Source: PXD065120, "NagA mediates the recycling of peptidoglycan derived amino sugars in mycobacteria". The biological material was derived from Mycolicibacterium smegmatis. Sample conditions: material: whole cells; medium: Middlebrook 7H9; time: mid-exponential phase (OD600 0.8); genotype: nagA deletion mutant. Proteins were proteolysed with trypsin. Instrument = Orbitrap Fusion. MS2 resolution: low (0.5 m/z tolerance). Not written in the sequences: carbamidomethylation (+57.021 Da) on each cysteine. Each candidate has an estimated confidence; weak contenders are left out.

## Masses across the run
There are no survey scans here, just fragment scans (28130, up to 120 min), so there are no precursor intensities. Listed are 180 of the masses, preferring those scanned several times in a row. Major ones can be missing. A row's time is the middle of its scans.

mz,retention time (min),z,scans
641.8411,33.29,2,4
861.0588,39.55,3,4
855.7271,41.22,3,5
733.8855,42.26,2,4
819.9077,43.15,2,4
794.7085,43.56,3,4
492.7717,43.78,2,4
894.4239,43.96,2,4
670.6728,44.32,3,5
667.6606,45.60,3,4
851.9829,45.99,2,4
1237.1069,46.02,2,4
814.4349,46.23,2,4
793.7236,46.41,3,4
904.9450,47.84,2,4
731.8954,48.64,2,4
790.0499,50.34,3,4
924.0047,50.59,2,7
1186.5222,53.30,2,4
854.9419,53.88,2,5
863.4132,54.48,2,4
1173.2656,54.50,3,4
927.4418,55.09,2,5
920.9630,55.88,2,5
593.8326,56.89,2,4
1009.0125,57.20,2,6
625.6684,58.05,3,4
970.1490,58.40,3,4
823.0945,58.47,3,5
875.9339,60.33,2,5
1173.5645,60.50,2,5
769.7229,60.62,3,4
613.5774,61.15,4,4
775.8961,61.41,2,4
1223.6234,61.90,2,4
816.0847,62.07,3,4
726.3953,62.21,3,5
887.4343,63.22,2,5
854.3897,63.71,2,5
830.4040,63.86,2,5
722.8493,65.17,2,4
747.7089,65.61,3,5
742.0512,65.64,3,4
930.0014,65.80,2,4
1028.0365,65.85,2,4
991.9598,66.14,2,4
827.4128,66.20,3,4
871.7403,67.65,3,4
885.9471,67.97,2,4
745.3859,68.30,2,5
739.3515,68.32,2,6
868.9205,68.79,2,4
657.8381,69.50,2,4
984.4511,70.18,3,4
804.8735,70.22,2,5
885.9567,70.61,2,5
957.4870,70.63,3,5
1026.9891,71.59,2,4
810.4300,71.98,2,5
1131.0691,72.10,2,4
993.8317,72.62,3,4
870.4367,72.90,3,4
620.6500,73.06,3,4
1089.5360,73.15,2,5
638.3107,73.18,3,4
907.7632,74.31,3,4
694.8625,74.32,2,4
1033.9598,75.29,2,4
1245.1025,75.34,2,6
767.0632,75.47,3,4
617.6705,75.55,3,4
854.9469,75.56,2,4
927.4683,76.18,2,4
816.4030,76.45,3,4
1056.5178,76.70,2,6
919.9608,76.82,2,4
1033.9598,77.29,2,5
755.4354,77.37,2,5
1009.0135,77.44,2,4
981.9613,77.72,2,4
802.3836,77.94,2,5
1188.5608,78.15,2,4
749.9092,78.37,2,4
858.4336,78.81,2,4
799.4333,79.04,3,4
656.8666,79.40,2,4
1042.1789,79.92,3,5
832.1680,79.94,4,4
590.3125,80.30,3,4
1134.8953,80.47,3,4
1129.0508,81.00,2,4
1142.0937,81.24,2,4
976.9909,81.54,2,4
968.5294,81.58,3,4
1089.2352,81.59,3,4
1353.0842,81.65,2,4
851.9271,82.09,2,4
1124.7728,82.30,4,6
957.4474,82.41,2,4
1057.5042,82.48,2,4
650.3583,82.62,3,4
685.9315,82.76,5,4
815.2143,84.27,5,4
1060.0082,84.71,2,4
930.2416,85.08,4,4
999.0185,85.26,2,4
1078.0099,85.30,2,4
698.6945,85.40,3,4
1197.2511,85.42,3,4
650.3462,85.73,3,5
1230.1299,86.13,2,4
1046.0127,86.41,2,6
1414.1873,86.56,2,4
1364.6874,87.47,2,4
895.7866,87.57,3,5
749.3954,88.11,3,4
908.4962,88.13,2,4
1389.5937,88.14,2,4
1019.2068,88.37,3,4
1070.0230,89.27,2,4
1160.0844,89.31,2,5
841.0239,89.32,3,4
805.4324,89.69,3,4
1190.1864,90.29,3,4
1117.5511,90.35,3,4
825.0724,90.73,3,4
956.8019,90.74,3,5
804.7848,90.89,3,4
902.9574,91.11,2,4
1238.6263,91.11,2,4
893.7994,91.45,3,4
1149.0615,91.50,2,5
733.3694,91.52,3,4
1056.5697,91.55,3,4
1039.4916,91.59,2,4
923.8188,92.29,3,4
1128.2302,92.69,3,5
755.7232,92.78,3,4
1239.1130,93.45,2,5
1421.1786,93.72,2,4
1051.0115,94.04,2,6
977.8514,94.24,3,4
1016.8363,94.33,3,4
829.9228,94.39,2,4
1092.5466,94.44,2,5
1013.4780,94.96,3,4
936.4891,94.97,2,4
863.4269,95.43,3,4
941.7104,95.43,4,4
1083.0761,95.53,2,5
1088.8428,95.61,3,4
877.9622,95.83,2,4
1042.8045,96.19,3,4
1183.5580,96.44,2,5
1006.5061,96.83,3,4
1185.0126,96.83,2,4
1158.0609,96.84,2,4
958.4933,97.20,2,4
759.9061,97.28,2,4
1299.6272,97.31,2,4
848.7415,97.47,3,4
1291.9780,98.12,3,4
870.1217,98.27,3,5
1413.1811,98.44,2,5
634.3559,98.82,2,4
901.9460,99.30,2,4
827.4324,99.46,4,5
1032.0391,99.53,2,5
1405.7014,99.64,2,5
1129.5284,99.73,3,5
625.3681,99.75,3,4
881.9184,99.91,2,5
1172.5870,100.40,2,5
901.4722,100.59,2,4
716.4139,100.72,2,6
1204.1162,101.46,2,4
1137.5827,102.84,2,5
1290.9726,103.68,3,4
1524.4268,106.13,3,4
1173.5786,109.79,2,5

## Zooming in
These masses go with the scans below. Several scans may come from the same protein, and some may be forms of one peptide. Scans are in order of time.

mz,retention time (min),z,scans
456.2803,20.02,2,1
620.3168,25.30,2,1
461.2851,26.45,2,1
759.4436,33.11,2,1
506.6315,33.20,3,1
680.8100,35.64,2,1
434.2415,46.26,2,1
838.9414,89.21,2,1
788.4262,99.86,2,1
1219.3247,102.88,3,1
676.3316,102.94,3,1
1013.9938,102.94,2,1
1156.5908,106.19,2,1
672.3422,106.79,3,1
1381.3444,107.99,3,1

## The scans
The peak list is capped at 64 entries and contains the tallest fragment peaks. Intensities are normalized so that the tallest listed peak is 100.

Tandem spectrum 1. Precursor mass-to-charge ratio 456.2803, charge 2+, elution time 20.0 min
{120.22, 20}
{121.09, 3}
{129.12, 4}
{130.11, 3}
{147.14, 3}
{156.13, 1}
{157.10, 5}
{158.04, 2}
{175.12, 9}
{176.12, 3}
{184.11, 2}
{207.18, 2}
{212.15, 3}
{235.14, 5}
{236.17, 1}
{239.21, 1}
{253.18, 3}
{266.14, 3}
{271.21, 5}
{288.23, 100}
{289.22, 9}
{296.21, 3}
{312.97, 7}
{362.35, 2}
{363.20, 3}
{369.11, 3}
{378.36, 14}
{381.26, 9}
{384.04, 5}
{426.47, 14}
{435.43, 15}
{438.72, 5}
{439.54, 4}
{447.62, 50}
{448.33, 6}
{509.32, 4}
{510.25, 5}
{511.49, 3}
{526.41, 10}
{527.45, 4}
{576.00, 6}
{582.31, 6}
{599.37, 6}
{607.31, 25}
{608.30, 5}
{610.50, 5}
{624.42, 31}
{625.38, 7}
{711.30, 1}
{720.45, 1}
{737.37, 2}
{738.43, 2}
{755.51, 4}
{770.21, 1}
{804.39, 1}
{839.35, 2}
Candidates:
  RRPVDLR, 99%
From: Glutamate synthase, small subunit (MSMEG_6458, A0R683)
Peak annotations:
288.23 y2
447.62 precursor-H2O 2+
624.42 b5
607.31 b5-NH3
378.36 y6 2+
175.12 y1
625.38 b5 13C
599.37 y5
582.31 y5-NH3
271.21 y2-NH3
157.10 y1-H2O
608.30 b5-NH3 13C
509.32 b4
755.51 y6
129.12 a1
296.21 b2-NH3
738.43 y6-NH3
720.45 b6-NH3

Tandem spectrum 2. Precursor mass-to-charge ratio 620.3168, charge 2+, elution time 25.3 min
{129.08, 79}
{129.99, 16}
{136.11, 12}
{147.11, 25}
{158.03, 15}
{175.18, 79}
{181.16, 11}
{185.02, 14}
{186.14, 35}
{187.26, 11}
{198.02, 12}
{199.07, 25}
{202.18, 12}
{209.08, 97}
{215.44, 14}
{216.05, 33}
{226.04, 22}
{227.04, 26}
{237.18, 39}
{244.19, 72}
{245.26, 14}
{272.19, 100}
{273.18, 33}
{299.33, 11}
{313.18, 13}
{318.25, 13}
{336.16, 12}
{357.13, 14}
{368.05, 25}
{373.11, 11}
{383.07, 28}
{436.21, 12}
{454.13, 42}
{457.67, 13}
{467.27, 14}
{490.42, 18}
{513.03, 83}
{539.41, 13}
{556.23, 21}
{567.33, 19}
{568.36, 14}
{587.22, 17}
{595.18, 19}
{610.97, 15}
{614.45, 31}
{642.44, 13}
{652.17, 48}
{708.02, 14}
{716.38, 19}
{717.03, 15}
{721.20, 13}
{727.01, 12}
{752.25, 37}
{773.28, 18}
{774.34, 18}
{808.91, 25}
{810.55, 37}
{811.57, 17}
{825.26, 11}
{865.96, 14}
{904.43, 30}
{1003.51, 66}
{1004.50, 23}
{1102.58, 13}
Candidates:
  HVVMGANQIDR, 99%
From: Coenzyme A transferase, subunit B (MSMEG_6003, A0R4Z1)
Peak annotations:
209.08 a2
175.18 y1
1003.51 y9
237.18 b2
904.43 y8
1004.50 y9 13C
716.38 y6
595.18 b6
773.28 y7
158.03 y1-NH3
467.27 b4
318.25 b3-H2O
1102.58 y10
336.16 b3

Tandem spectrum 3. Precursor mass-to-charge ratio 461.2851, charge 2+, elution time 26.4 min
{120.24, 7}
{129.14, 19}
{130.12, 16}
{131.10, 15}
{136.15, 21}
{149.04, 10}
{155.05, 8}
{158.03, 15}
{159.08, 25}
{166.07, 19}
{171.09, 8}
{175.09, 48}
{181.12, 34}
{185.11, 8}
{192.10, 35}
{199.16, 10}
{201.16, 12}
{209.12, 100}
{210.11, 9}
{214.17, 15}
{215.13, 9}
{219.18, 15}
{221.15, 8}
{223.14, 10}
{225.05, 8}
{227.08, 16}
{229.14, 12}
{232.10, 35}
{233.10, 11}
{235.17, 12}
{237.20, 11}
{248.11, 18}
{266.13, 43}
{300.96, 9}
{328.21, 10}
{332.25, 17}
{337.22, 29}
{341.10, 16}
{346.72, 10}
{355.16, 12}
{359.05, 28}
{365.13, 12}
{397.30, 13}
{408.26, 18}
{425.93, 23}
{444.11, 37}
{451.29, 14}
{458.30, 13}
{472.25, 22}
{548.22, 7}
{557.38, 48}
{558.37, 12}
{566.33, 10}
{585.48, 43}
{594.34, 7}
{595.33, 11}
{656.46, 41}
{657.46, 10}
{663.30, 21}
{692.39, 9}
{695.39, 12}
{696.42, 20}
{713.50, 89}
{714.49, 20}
Candidates:
  GAHVVIAVR, 40%
  GAHVVLAVR, 40%
  AHQILLAR, 10%
From: Short chain dehydrogenase (MSMEG_0863, A0QQS8)
Peak annotations for the first candidate:
175.09 y1
557.38 y5
266.13 b3
656.46 y6
129.14 b2
248.11 b3-H2O
458.30 y4
397.30 y7 2+
365.13 b4
558.37 y5 13C
328.21 y3-NH3
657.46 y6 13C

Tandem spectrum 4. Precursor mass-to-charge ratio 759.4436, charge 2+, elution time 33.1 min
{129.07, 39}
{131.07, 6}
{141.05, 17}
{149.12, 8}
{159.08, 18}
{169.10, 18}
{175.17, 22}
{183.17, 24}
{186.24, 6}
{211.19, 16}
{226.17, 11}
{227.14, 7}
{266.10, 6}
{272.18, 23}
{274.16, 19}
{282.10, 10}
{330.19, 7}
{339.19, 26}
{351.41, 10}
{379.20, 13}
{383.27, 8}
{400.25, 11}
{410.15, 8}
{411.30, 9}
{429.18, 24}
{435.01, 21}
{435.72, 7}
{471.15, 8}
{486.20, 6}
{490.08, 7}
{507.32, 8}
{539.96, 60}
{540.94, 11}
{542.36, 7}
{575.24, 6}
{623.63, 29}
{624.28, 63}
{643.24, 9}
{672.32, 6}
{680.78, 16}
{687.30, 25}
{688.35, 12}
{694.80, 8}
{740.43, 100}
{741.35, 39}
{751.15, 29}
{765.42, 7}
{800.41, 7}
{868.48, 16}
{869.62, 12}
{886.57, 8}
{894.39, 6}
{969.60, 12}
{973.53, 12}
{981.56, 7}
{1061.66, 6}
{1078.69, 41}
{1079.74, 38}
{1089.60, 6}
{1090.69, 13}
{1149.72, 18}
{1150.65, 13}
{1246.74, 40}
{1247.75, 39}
Candidates:
  SALPAPIKPTAAPQR, 99%
From: Glutamate synthase, small subunit (MSMEG_6458, A0R683)
Peak annotations:
740.43 y7
624.28 y12 2+
539.96 y10 2+
1078.69 y10
1246.74 y12
741.35 y7 13C
1247.75 y12 13C
272.18 b3
175.17 y1
435.01 y8 2+
1149.72 y11
159.08 b2
141.05 b2-H2O
868.48 y8
1090.69 a12
1150.65 y11 13C
400.25 y3
643.24 y6
383.27 y3-NH3
471.15 y4
542.36 y5
981.56 y9
131.07 a2
1061.66 y10-NH3

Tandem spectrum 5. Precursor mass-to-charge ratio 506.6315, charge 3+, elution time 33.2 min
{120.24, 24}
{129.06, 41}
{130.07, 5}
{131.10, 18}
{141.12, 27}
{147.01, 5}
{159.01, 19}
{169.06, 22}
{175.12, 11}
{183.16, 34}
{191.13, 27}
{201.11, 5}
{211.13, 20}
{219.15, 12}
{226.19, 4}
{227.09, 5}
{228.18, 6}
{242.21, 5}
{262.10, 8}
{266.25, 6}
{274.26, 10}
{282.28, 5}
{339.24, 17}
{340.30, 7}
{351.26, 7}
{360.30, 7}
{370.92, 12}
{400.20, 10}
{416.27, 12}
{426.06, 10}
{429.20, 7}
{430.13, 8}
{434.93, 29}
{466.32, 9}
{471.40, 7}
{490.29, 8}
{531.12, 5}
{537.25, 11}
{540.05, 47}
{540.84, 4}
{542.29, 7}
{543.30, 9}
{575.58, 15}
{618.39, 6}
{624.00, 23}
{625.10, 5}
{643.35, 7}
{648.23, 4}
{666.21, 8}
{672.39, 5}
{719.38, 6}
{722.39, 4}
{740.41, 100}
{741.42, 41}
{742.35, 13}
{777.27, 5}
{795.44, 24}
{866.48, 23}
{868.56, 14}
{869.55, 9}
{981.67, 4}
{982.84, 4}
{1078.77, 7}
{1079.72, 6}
The same neutral mass as scan 4, in a different charge state and at about the same time. The peaks in common include scan 4's y6, y7, y8, y8 2+, y9, y10, y10 2+ and y12 2+.
Candidates:
  SALPAPIKPTAAPQR, 99%
From: Glutamate synthase, small subunit (MSMEG_6458, A0R683)
Peak annotations:
740.41 y7
540.05 y10 2+
741.42 y7 13C
434.93 y8 2+
141.12 b2-H2O
624.00 y12 2+
159.01 b2
131.10 a2
575.58 y11 2+
868.56 y8
370.92 y7 2+
416.27 y12 3+
175.12 y1
537.25 b6
400.20 y3
869.55 y8 13C
643.35 y6
542.29 y5
1078.77 y10
471.40 y4
351.26 b4-H2O
1079.72 y10 13C
672.39 b14 2+
722.39 y7-H2O
981.67 y9

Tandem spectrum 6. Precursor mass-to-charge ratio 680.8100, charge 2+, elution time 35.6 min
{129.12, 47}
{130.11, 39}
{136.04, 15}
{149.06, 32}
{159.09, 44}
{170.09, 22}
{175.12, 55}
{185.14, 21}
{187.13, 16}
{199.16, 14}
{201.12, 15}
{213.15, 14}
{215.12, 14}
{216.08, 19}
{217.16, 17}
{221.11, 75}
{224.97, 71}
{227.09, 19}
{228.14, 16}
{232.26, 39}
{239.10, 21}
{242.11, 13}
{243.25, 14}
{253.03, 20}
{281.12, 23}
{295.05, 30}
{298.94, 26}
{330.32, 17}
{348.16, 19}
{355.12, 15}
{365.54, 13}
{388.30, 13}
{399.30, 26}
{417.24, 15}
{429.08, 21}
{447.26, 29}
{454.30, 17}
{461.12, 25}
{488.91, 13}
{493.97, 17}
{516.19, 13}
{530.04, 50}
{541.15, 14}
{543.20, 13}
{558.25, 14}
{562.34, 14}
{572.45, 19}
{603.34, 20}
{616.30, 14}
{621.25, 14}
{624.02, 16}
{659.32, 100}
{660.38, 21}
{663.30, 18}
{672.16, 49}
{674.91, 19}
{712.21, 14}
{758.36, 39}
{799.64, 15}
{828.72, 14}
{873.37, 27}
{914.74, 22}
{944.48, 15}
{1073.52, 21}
Candidates:
  WTEADVPDQSGR, 99%
From: Short chain dehydrogenase (MSMEG_0863, A0QQS8)
Peak annotations:
659.32 y6
175.12 y1
672.16 precursor-H2O 2+
232.26 y2
758.36 y7
447.26 y4
873.37 y8
1073.52 y10
660.38 y6 13C
603.34 b5
330.32 y6 2+
944.48 y9
417.24 b3
562.34 y5
215.12 y2-NH3

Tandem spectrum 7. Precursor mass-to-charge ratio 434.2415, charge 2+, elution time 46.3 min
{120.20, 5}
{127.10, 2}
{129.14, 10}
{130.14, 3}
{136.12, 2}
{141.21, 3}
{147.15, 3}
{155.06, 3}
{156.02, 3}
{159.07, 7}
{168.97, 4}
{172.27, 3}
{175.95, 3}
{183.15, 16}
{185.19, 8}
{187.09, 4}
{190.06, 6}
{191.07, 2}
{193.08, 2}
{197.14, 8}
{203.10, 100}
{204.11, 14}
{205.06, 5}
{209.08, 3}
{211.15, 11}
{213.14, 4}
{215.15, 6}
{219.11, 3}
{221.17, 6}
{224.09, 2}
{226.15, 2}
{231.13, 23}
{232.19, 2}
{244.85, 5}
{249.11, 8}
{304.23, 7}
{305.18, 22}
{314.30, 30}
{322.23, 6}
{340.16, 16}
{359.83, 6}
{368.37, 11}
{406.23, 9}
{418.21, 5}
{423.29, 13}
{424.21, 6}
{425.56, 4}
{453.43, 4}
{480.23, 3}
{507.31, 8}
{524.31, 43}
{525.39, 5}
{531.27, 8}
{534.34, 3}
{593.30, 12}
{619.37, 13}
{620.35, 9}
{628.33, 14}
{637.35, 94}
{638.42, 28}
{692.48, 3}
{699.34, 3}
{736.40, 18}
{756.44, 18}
Candidates:
  MVLTTFR, 99%
From: Pyridoxamine 5'-phosphate oxidase-related FMN-binding protein (MSMEI_6313, I7GGH2)
Peak annotations:
203.10 a2
637.35 y5
524.31 y4
638.42 y5 13C
231.13 b2
305.18 y2-NH3
736.40 y6
423.29 y3
619.37 y5-H2O
406.23 y3-NH3
507.31 y4-NH3
304.23 y2-H2O
322.23 y2
120.20 Imm-F
525.39 y4 13C
213.14 b2-H2O

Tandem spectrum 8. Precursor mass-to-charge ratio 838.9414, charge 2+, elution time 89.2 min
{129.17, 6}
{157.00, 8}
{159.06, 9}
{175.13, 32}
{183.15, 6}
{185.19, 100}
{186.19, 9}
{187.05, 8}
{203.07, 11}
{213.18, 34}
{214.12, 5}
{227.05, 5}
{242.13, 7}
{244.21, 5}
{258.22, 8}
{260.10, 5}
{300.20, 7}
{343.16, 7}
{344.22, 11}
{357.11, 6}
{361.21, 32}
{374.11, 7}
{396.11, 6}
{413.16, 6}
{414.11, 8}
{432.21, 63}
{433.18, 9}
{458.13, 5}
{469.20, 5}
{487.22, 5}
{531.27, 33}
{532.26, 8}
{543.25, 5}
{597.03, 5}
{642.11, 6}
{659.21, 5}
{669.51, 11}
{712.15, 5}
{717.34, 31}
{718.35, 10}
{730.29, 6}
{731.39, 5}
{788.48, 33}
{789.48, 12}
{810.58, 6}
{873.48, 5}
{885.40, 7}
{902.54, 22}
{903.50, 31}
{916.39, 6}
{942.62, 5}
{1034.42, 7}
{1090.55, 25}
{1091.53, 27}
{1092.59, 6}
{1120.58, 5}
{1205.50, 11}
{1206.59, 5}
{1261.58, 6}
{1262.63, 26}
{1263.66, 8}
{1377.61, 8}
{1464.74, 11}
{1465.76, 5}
Candidates:
  LNYDAVVLAGGATAWR, 90%
From: Glutamate synthase, small subunit (MSMEG_6458, A0R683)
Peak annotations:
432.21 y3
361.21 y2
175.13 y1
902.54 y9
344.22 y2-NH3
718.35 y7
433.18 y3 13C
159.06 Imm-W
157.00 y1-H2O
414.11 y3-H2O
374.11 b3-NH3
343.16 y2-H2O
885.40 y9-NH3
659.21 b6-NH3
942.62 b9-NH3

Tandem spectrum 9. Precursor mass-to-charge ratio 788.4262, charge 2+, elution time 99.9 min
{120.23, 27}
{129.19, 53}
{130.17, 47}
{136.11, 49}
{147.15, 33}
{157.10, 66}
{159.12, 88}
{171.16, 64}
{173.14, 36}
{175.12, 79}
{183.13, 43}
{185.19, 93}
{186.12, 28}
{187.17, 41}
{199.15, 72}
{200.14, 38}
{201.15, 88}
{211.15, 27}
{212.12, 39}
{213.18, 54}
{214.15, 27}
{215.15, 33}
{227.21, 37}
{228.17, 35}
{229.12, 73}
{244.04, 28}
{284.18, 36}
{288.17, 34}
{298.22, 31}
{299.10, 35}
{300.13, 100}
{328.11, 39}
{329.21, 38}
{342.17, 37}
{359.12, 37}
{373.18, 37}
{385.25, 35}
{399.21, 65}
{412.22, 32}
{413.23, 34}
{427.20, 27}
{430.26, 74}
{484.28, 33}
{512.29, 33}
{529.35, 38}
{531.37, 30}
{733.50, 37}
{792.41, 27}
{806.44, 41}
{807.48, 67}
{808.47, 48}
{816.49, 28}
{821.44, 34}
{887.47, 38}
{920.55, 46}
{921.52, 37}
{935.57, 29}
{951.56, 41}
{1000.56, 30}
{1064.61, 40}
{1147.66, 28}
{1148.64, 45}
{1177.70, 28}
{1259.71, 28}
Candidates:
  ADLVLLAM[Oxidation]GFVGPEK, 99%
From: Glutamate synthase, small subunit (MSMEG_6458, A0R683)
Peak annotations:
300.13 b3
159.12 a2
430.26 y4
399.21 b4
129.19 y1-H2O
187.17 b2
951.56 y9
1064.61 y10
529.35 y5
733.50 y7
373.18 y3
147.15 y1
512.29 b5
1259.71 y12-NH3
1177.70 y11
120.23 Imm-F

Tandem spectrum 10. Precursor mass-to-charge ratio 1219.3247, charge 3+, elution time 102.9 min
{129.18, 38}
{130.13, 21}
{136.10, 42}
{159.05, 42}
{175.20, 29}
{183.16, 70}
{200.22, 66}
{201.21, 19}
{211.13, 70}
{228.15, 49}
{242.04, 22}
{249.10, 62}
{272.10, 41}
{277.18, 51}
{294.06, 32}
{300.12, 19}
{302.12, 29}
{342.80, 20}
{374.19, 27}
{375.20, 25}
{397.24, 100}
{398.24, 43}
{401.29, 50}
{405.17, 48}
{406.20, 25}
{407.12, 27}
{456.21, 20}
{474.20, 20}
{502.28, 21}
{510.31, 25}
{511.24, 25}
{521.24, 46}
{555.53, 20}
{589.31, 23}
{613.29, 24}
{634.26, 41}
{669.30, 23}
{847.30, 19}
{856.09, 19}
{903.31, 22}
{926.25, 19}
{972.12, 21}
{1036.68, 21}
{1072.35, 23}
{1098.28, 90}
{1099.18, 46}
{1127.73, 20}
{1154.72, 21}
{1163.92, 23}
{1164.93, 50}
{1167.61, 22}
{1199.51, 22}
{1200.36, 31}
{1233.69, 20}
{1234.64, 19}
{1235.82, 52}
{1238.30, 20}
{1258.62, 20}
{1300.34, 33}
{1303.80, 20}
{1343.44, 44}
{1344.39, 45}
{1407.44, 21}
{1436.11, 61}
Candidates:
  YLPIWIGQSEAAAIALEQQGVEPARPLTHDLIR, 90%
From: BFN domain-containing protein (MSMEG_3645, A0QYG0)
Peak annotations:
249.10 a2
1436.11 y27 2+
277.18 b2
401.29 y3
1343.44 y25 2+
136.10 Imm-Y
159.05 Imm-W
175.20 y1
374.19 b3
1072.35 y19 2+
1199.51 y22 2+
1407.44 y26 2+
1036.68 y18 2+
1258.62 b11

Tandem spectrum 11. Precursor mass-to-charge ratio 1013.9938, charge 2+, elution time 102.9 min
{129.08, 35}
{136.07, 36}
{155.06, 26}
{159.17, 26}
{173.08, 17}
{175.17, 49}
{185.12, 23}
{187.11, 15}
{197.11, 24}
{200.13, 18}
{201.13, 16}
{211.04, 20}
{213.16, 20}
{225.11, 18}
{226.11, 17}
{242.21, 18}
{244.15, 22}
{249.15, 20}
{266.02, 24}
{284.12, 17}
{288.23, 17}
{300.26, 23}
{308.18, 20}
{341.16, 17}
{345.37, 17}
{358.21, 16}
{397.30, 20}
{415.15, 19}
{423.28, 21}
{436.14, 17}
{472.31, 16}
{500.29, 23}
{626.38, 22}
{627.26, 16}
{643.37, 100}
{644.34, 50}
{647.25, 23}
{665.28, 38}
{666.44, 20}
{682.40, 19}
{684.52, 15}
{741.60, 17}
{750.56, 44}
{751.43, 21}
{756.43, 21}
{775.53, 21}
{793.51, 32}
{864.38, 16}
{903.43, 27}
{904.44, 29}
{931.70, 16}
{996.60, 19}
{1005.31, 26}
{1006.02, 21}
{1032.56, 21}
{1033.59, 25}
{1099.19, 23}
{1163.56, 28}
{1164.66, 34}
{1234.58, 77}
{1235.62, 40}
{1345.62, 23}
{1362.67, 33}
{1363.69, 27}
Candidates:
  ELDGIHQAMEFLPWANR, 99%
From: Glutamate synthase, small subunit (MSMEG_6458, A0R683)
Peak annotations:
643.37 y5
1234.58 y10
644.34 y5 13C
175.17 y1
750.56 y12 2+
1235.62 y10 13C
665.28 b6
1362.67 y11
793.51 b7
1163.56 y9
1363.69 y11 13C
903.43 y7
159.17 Imm-W
647.25 b6-H2O
500.29 a5
1345.62 y11-NH3
626.38 y5-NH3
1032.56 y8
756.43 y6
666.44 b6 13C
415.15 b4
225.11 b2-H2O
741.60 b13 2+ or y12-H2O 2+
358.21 b3
864.38 b8

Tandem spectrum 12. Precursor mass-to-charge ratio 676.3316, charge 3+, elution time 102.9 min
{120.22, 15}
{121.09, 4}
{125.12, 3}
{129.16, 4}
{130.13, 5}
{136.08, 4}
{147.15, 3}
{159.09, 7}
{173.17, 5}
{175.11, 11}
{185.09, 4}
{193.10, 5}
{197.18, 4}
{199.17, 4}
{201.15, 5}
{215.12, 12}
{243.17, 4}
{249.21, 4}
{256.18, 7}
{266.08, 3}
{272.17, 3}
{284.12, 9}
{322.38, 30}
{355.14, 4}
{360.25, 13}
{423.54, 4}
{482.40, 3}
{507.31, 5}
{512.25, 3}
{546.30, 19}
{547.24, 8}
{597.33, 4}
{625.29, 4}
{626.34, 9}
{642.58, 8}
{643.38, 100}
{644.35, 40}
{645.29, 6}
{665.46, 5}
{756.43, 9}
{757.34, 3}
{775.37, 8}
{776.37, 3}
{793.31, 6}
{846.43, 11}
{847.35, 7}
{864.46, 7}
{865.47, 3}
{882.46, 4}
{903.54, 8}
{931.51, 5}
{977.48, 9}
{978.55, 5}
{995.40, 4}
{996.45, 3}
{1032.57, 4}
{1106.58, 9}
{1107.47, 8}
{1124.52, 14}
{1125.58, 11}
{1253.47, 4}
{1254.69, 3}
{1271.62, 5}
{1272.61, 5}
Same neutral mass as scan 11, at another charge and at about the same time. Recurring here: scan 11's b6, b7, b8, y1, y5, y6, y7 and y8.
Candidates:
  ELDGIHQAMEFLPWANR, 99%
From: Glutamate synthase, small subunit (MSMEG_6458, A0R683)
Peak annotations:
643.38 y5
644.35 y5 13C
322.38 y5 2+
546.30 y4
120.22 Imm-F
1124.52 b10
360.25 y3
215.12 a2
1125.58 b10 13C
175.11 y1
846.43 b8-H2O
1106.58 b10-H2O
626.34 y5-NH3
977.48 b9-H2O
756.43 y6
547.24 y4 13C
903.54 y7
775.37 b7-H2O
864.46 b8
159.09 Imm-W
847.35 b8-H2O 13C
793.31 b7
1271.62 b11
978.55 b9-H2O 13C
665.46 b6
1272.61 b11 13C
995.40 b9
243.17 b2
1032.57 y8
757.34 y6 13C
996.45 b9 13C
865.47 b8 13C
272.17 y2-NH3

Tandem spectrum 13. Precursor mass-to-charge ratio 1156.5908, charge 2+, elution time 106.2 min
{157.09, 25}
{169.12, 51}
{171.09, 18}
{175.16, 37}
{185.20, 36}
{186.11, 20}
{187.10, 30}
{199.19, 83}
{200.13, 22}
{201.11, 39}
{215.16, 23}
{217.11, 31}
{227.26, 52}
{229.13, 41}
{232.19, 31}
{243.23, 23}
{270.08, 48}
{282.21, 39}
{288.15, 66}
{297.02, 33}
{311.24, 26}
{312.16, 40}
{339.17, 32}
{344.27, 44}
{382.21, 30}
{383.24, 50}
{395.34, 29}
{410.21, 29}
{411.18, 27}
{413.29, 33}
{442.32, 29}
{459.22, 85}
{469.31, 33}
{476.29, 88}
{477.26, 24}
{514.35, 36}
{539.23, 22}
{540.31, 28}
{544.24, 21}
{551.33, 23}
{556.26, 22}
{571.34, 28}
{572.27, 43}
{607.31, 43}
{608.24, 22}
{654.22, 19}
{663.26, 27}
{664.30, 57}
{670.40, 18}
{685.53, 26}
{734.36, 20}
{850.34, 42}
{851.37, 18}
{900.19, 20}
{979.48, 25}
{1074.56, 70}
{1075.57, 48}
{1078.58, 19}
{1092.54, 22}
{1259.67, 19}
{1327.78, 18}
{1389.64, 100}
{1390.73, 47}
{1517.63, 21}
Candidates:
  LIADTPAIGAPAEIEGWMPFGR, 99%
From: Coenzyme A transferase, subunit B (MSMEG_6003, A0R4Z1)
Peak annotations:
1389.64 y12
476.29 y4
199.19 a2
664.30 b7-H2O
227.26 b2
1390.73 y12 13C
607.31 y5
850.34 y7
175.16 y1
514.35 b5
413.29 b4
232.19 y2
395.34 b4-H2O
979.48 y8
157.09 y1-H2O
477.26 y4 13C
215.16 y2-NH3
608.24 y5 13C
1092.54 y9
1517.63 y14
900.19 y17 2+
851.37 y7 13C

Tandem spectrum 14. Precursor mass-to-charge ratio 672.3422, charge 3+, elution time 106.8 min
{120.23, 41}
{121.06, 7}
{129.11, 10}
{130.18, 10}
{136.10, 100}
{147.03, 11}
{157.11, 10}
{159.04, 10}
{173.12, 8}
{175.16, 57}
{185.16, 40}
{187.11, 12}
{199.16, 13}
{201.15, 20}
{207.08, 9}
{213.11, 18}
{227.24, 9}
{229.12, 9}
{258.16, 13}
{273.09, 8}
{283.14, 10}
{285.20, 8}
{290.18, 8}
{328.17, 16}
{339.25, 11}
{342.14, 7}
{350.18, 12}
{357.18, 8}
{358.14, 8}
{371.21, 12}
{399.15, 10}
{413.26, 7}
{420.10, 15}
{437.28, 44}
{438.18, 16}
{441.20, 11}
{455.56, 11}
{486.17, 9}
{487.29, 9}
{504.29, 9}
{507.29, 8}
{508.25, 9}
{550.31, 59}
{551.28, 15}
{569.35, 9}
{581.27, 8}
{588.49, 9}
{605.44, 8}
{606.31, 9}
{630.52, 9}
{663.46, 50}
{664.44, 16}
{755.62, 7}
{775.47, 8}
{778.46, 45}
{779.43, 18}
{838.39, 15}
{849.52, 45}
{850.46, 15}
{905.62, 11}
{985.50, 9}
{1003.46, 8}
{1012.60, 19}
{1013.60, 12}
Candidates:
  IVDLQEGTFYADLIFDR, 99%
From: BFN domain-containing protein (MSMEG_3645, A0QYG0)
Peak annotations:
136.10 Imm-Y
550.31 y4
175.16 y1
663.46 y5
778.46 y6
849.52 y7
437.28 y3
120.23 Imm-F
185.16 a2
1012.60 y8
213.11 b2
779.43 y6 13C
664.44 y5 13C
438.18 y3 13C
328.17 b3
551.28 y4 13C
850.46 y7 13C
1013.60 y8 13C
441.20 b4
157.11 y1-H2O
569.35 b5
985.50 b9-H2O
290.18 y2
1003.46 b9
285.20 b5 2+
755.62 b7
413.26 a4

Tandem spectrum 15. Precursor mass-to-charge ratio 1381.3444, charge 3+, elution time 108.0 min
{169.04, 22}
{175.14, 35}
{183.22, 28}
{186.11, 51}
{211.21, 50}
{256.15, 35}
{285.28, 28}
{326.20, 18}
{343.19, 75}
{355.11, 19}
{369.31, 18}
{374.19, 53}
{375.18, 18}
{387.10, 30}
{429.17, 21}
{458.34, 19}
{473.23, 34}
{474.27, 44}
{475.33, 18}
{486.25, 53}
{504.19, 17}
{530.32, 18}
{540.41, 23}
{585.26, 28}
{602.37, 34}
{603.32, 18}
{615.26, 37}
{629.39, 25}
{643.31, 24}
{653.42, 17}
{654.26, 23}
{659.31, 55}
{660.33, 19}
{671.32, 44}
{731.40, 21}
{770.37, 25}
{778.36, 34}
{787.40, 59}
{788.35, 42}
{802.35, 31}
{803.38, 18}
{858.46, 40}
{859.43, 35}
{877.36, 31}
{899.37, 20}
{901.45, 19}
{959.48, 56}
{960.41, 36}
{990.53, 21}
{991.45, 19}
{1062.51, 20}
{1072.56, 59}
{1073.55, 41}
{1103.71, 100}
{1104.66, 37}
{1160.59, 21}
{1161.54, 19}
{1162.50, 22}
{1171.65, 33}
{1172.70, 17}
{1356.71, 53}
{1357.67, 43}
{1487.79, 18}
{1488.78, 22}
Candidates:
  VGVPIYVEEAVLAEAGLLIPDENDEEESGTVREDEVEK, 60%
From: BFN domain-containing protein (MSMEG_3645, A0QYG0), if the peptide is right
Peak annotations:
1103.71 y19 2+
256.15 b3
629.39 b6
1488.78 y13-H2O
731.40 y6-NH3
504.19 y4

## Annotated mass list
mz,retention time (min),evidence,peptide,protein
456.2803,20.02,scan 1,RRPVDLR,"Glutamate synthase, small subunit (A0R683)"
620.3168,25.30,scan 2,HVVMGANQIDR,"Coenzyme A transferase, subunit B (A0R4Z1)"
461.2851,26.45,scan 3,GAHVVIAVR (I or L uncertain),Short chain dehydrogenase (A0QQS8)
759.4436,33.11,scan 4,SALPAPIKPTAAPQR,"Glutamate synthase, small subunit (A0R683)"
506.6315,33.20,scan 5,SALPAPIKPTAAPQR,"Glutamate synthase, small subunit (A0R683)"
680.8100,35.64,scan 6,WTEADVPDQSGR,Short chain dehydrogenase (A0QQS8)
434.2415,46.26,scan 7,MVLTTFR,Pyridoxamine 5'-phosphate oxidase-related FMN-binding protein (I7GGH2)
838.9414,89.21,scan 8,LNYDAVVLAGGATAWR,"Glutamate synthase, small subunit (A0R683)"
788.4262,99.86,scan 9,ADLVLLAM[Oxidation]GFVGPEK,"Glutamate synthase, small subunit (A0R683)"
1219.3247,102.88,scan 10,YLPIWIGQSEAAAIALEQQGVEPARPLTHDLIR,BFN domain-containing protein (A0QYG0)
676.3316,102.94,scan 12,ELDGIHQAMEFLPWANR,"Glutamate synthase, small subunit (A0R683)"
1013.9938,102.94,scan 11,ELDGIHQAMEFLPWANR,"Glutamate synthase, small subunit (A0R683)"
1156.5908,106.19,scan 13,LIADTPAIGAPAEIEGWMPFGR,"Coenzyme A transferase, subunit B (A0R4Z1)"
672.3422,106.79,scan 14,IVDLQEGTFYADLIFDR,BFN domain-containing protein (A0QYG0)
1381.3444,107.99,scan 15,VGVPIYVEEAVLAEAGLLIPDENDEEESGTVREDEVEK (uncertain),"BFN domain-containing protein (A0QYG0), if the peptide is right"

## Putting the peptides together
- Scans 1, 4, 5, 8, 9, 11 and 12: 5 peptides of Glutamate synthase, small subunit (MSMEG_6458, A0R683). These scans cover residues 18-24, 228-243, 251-267, 395-409 and 474-488 of its 488 residues.
- Scans 2 and 13: 2 peptides of Coenzyme A transferase, subunit B (MSMEG_6003, A0R4Z1). These scans cover residues 57-78 and 89-99 of its 249 residues.
- Scans 3 and 6: 2 peptides of Short chain dehydrogenase (MSMEG_0863, A0QQS8). These scans cover residues 7-18 and 41-49 of its 307 residues.
- Scans 10 and 14: 2 peptides of BFN domain-containing protein (MSMEG_3645, A0QYG0). These scans cover residues 30-62 and 77-93 of its 164 residues. Scan 15 may belong here too.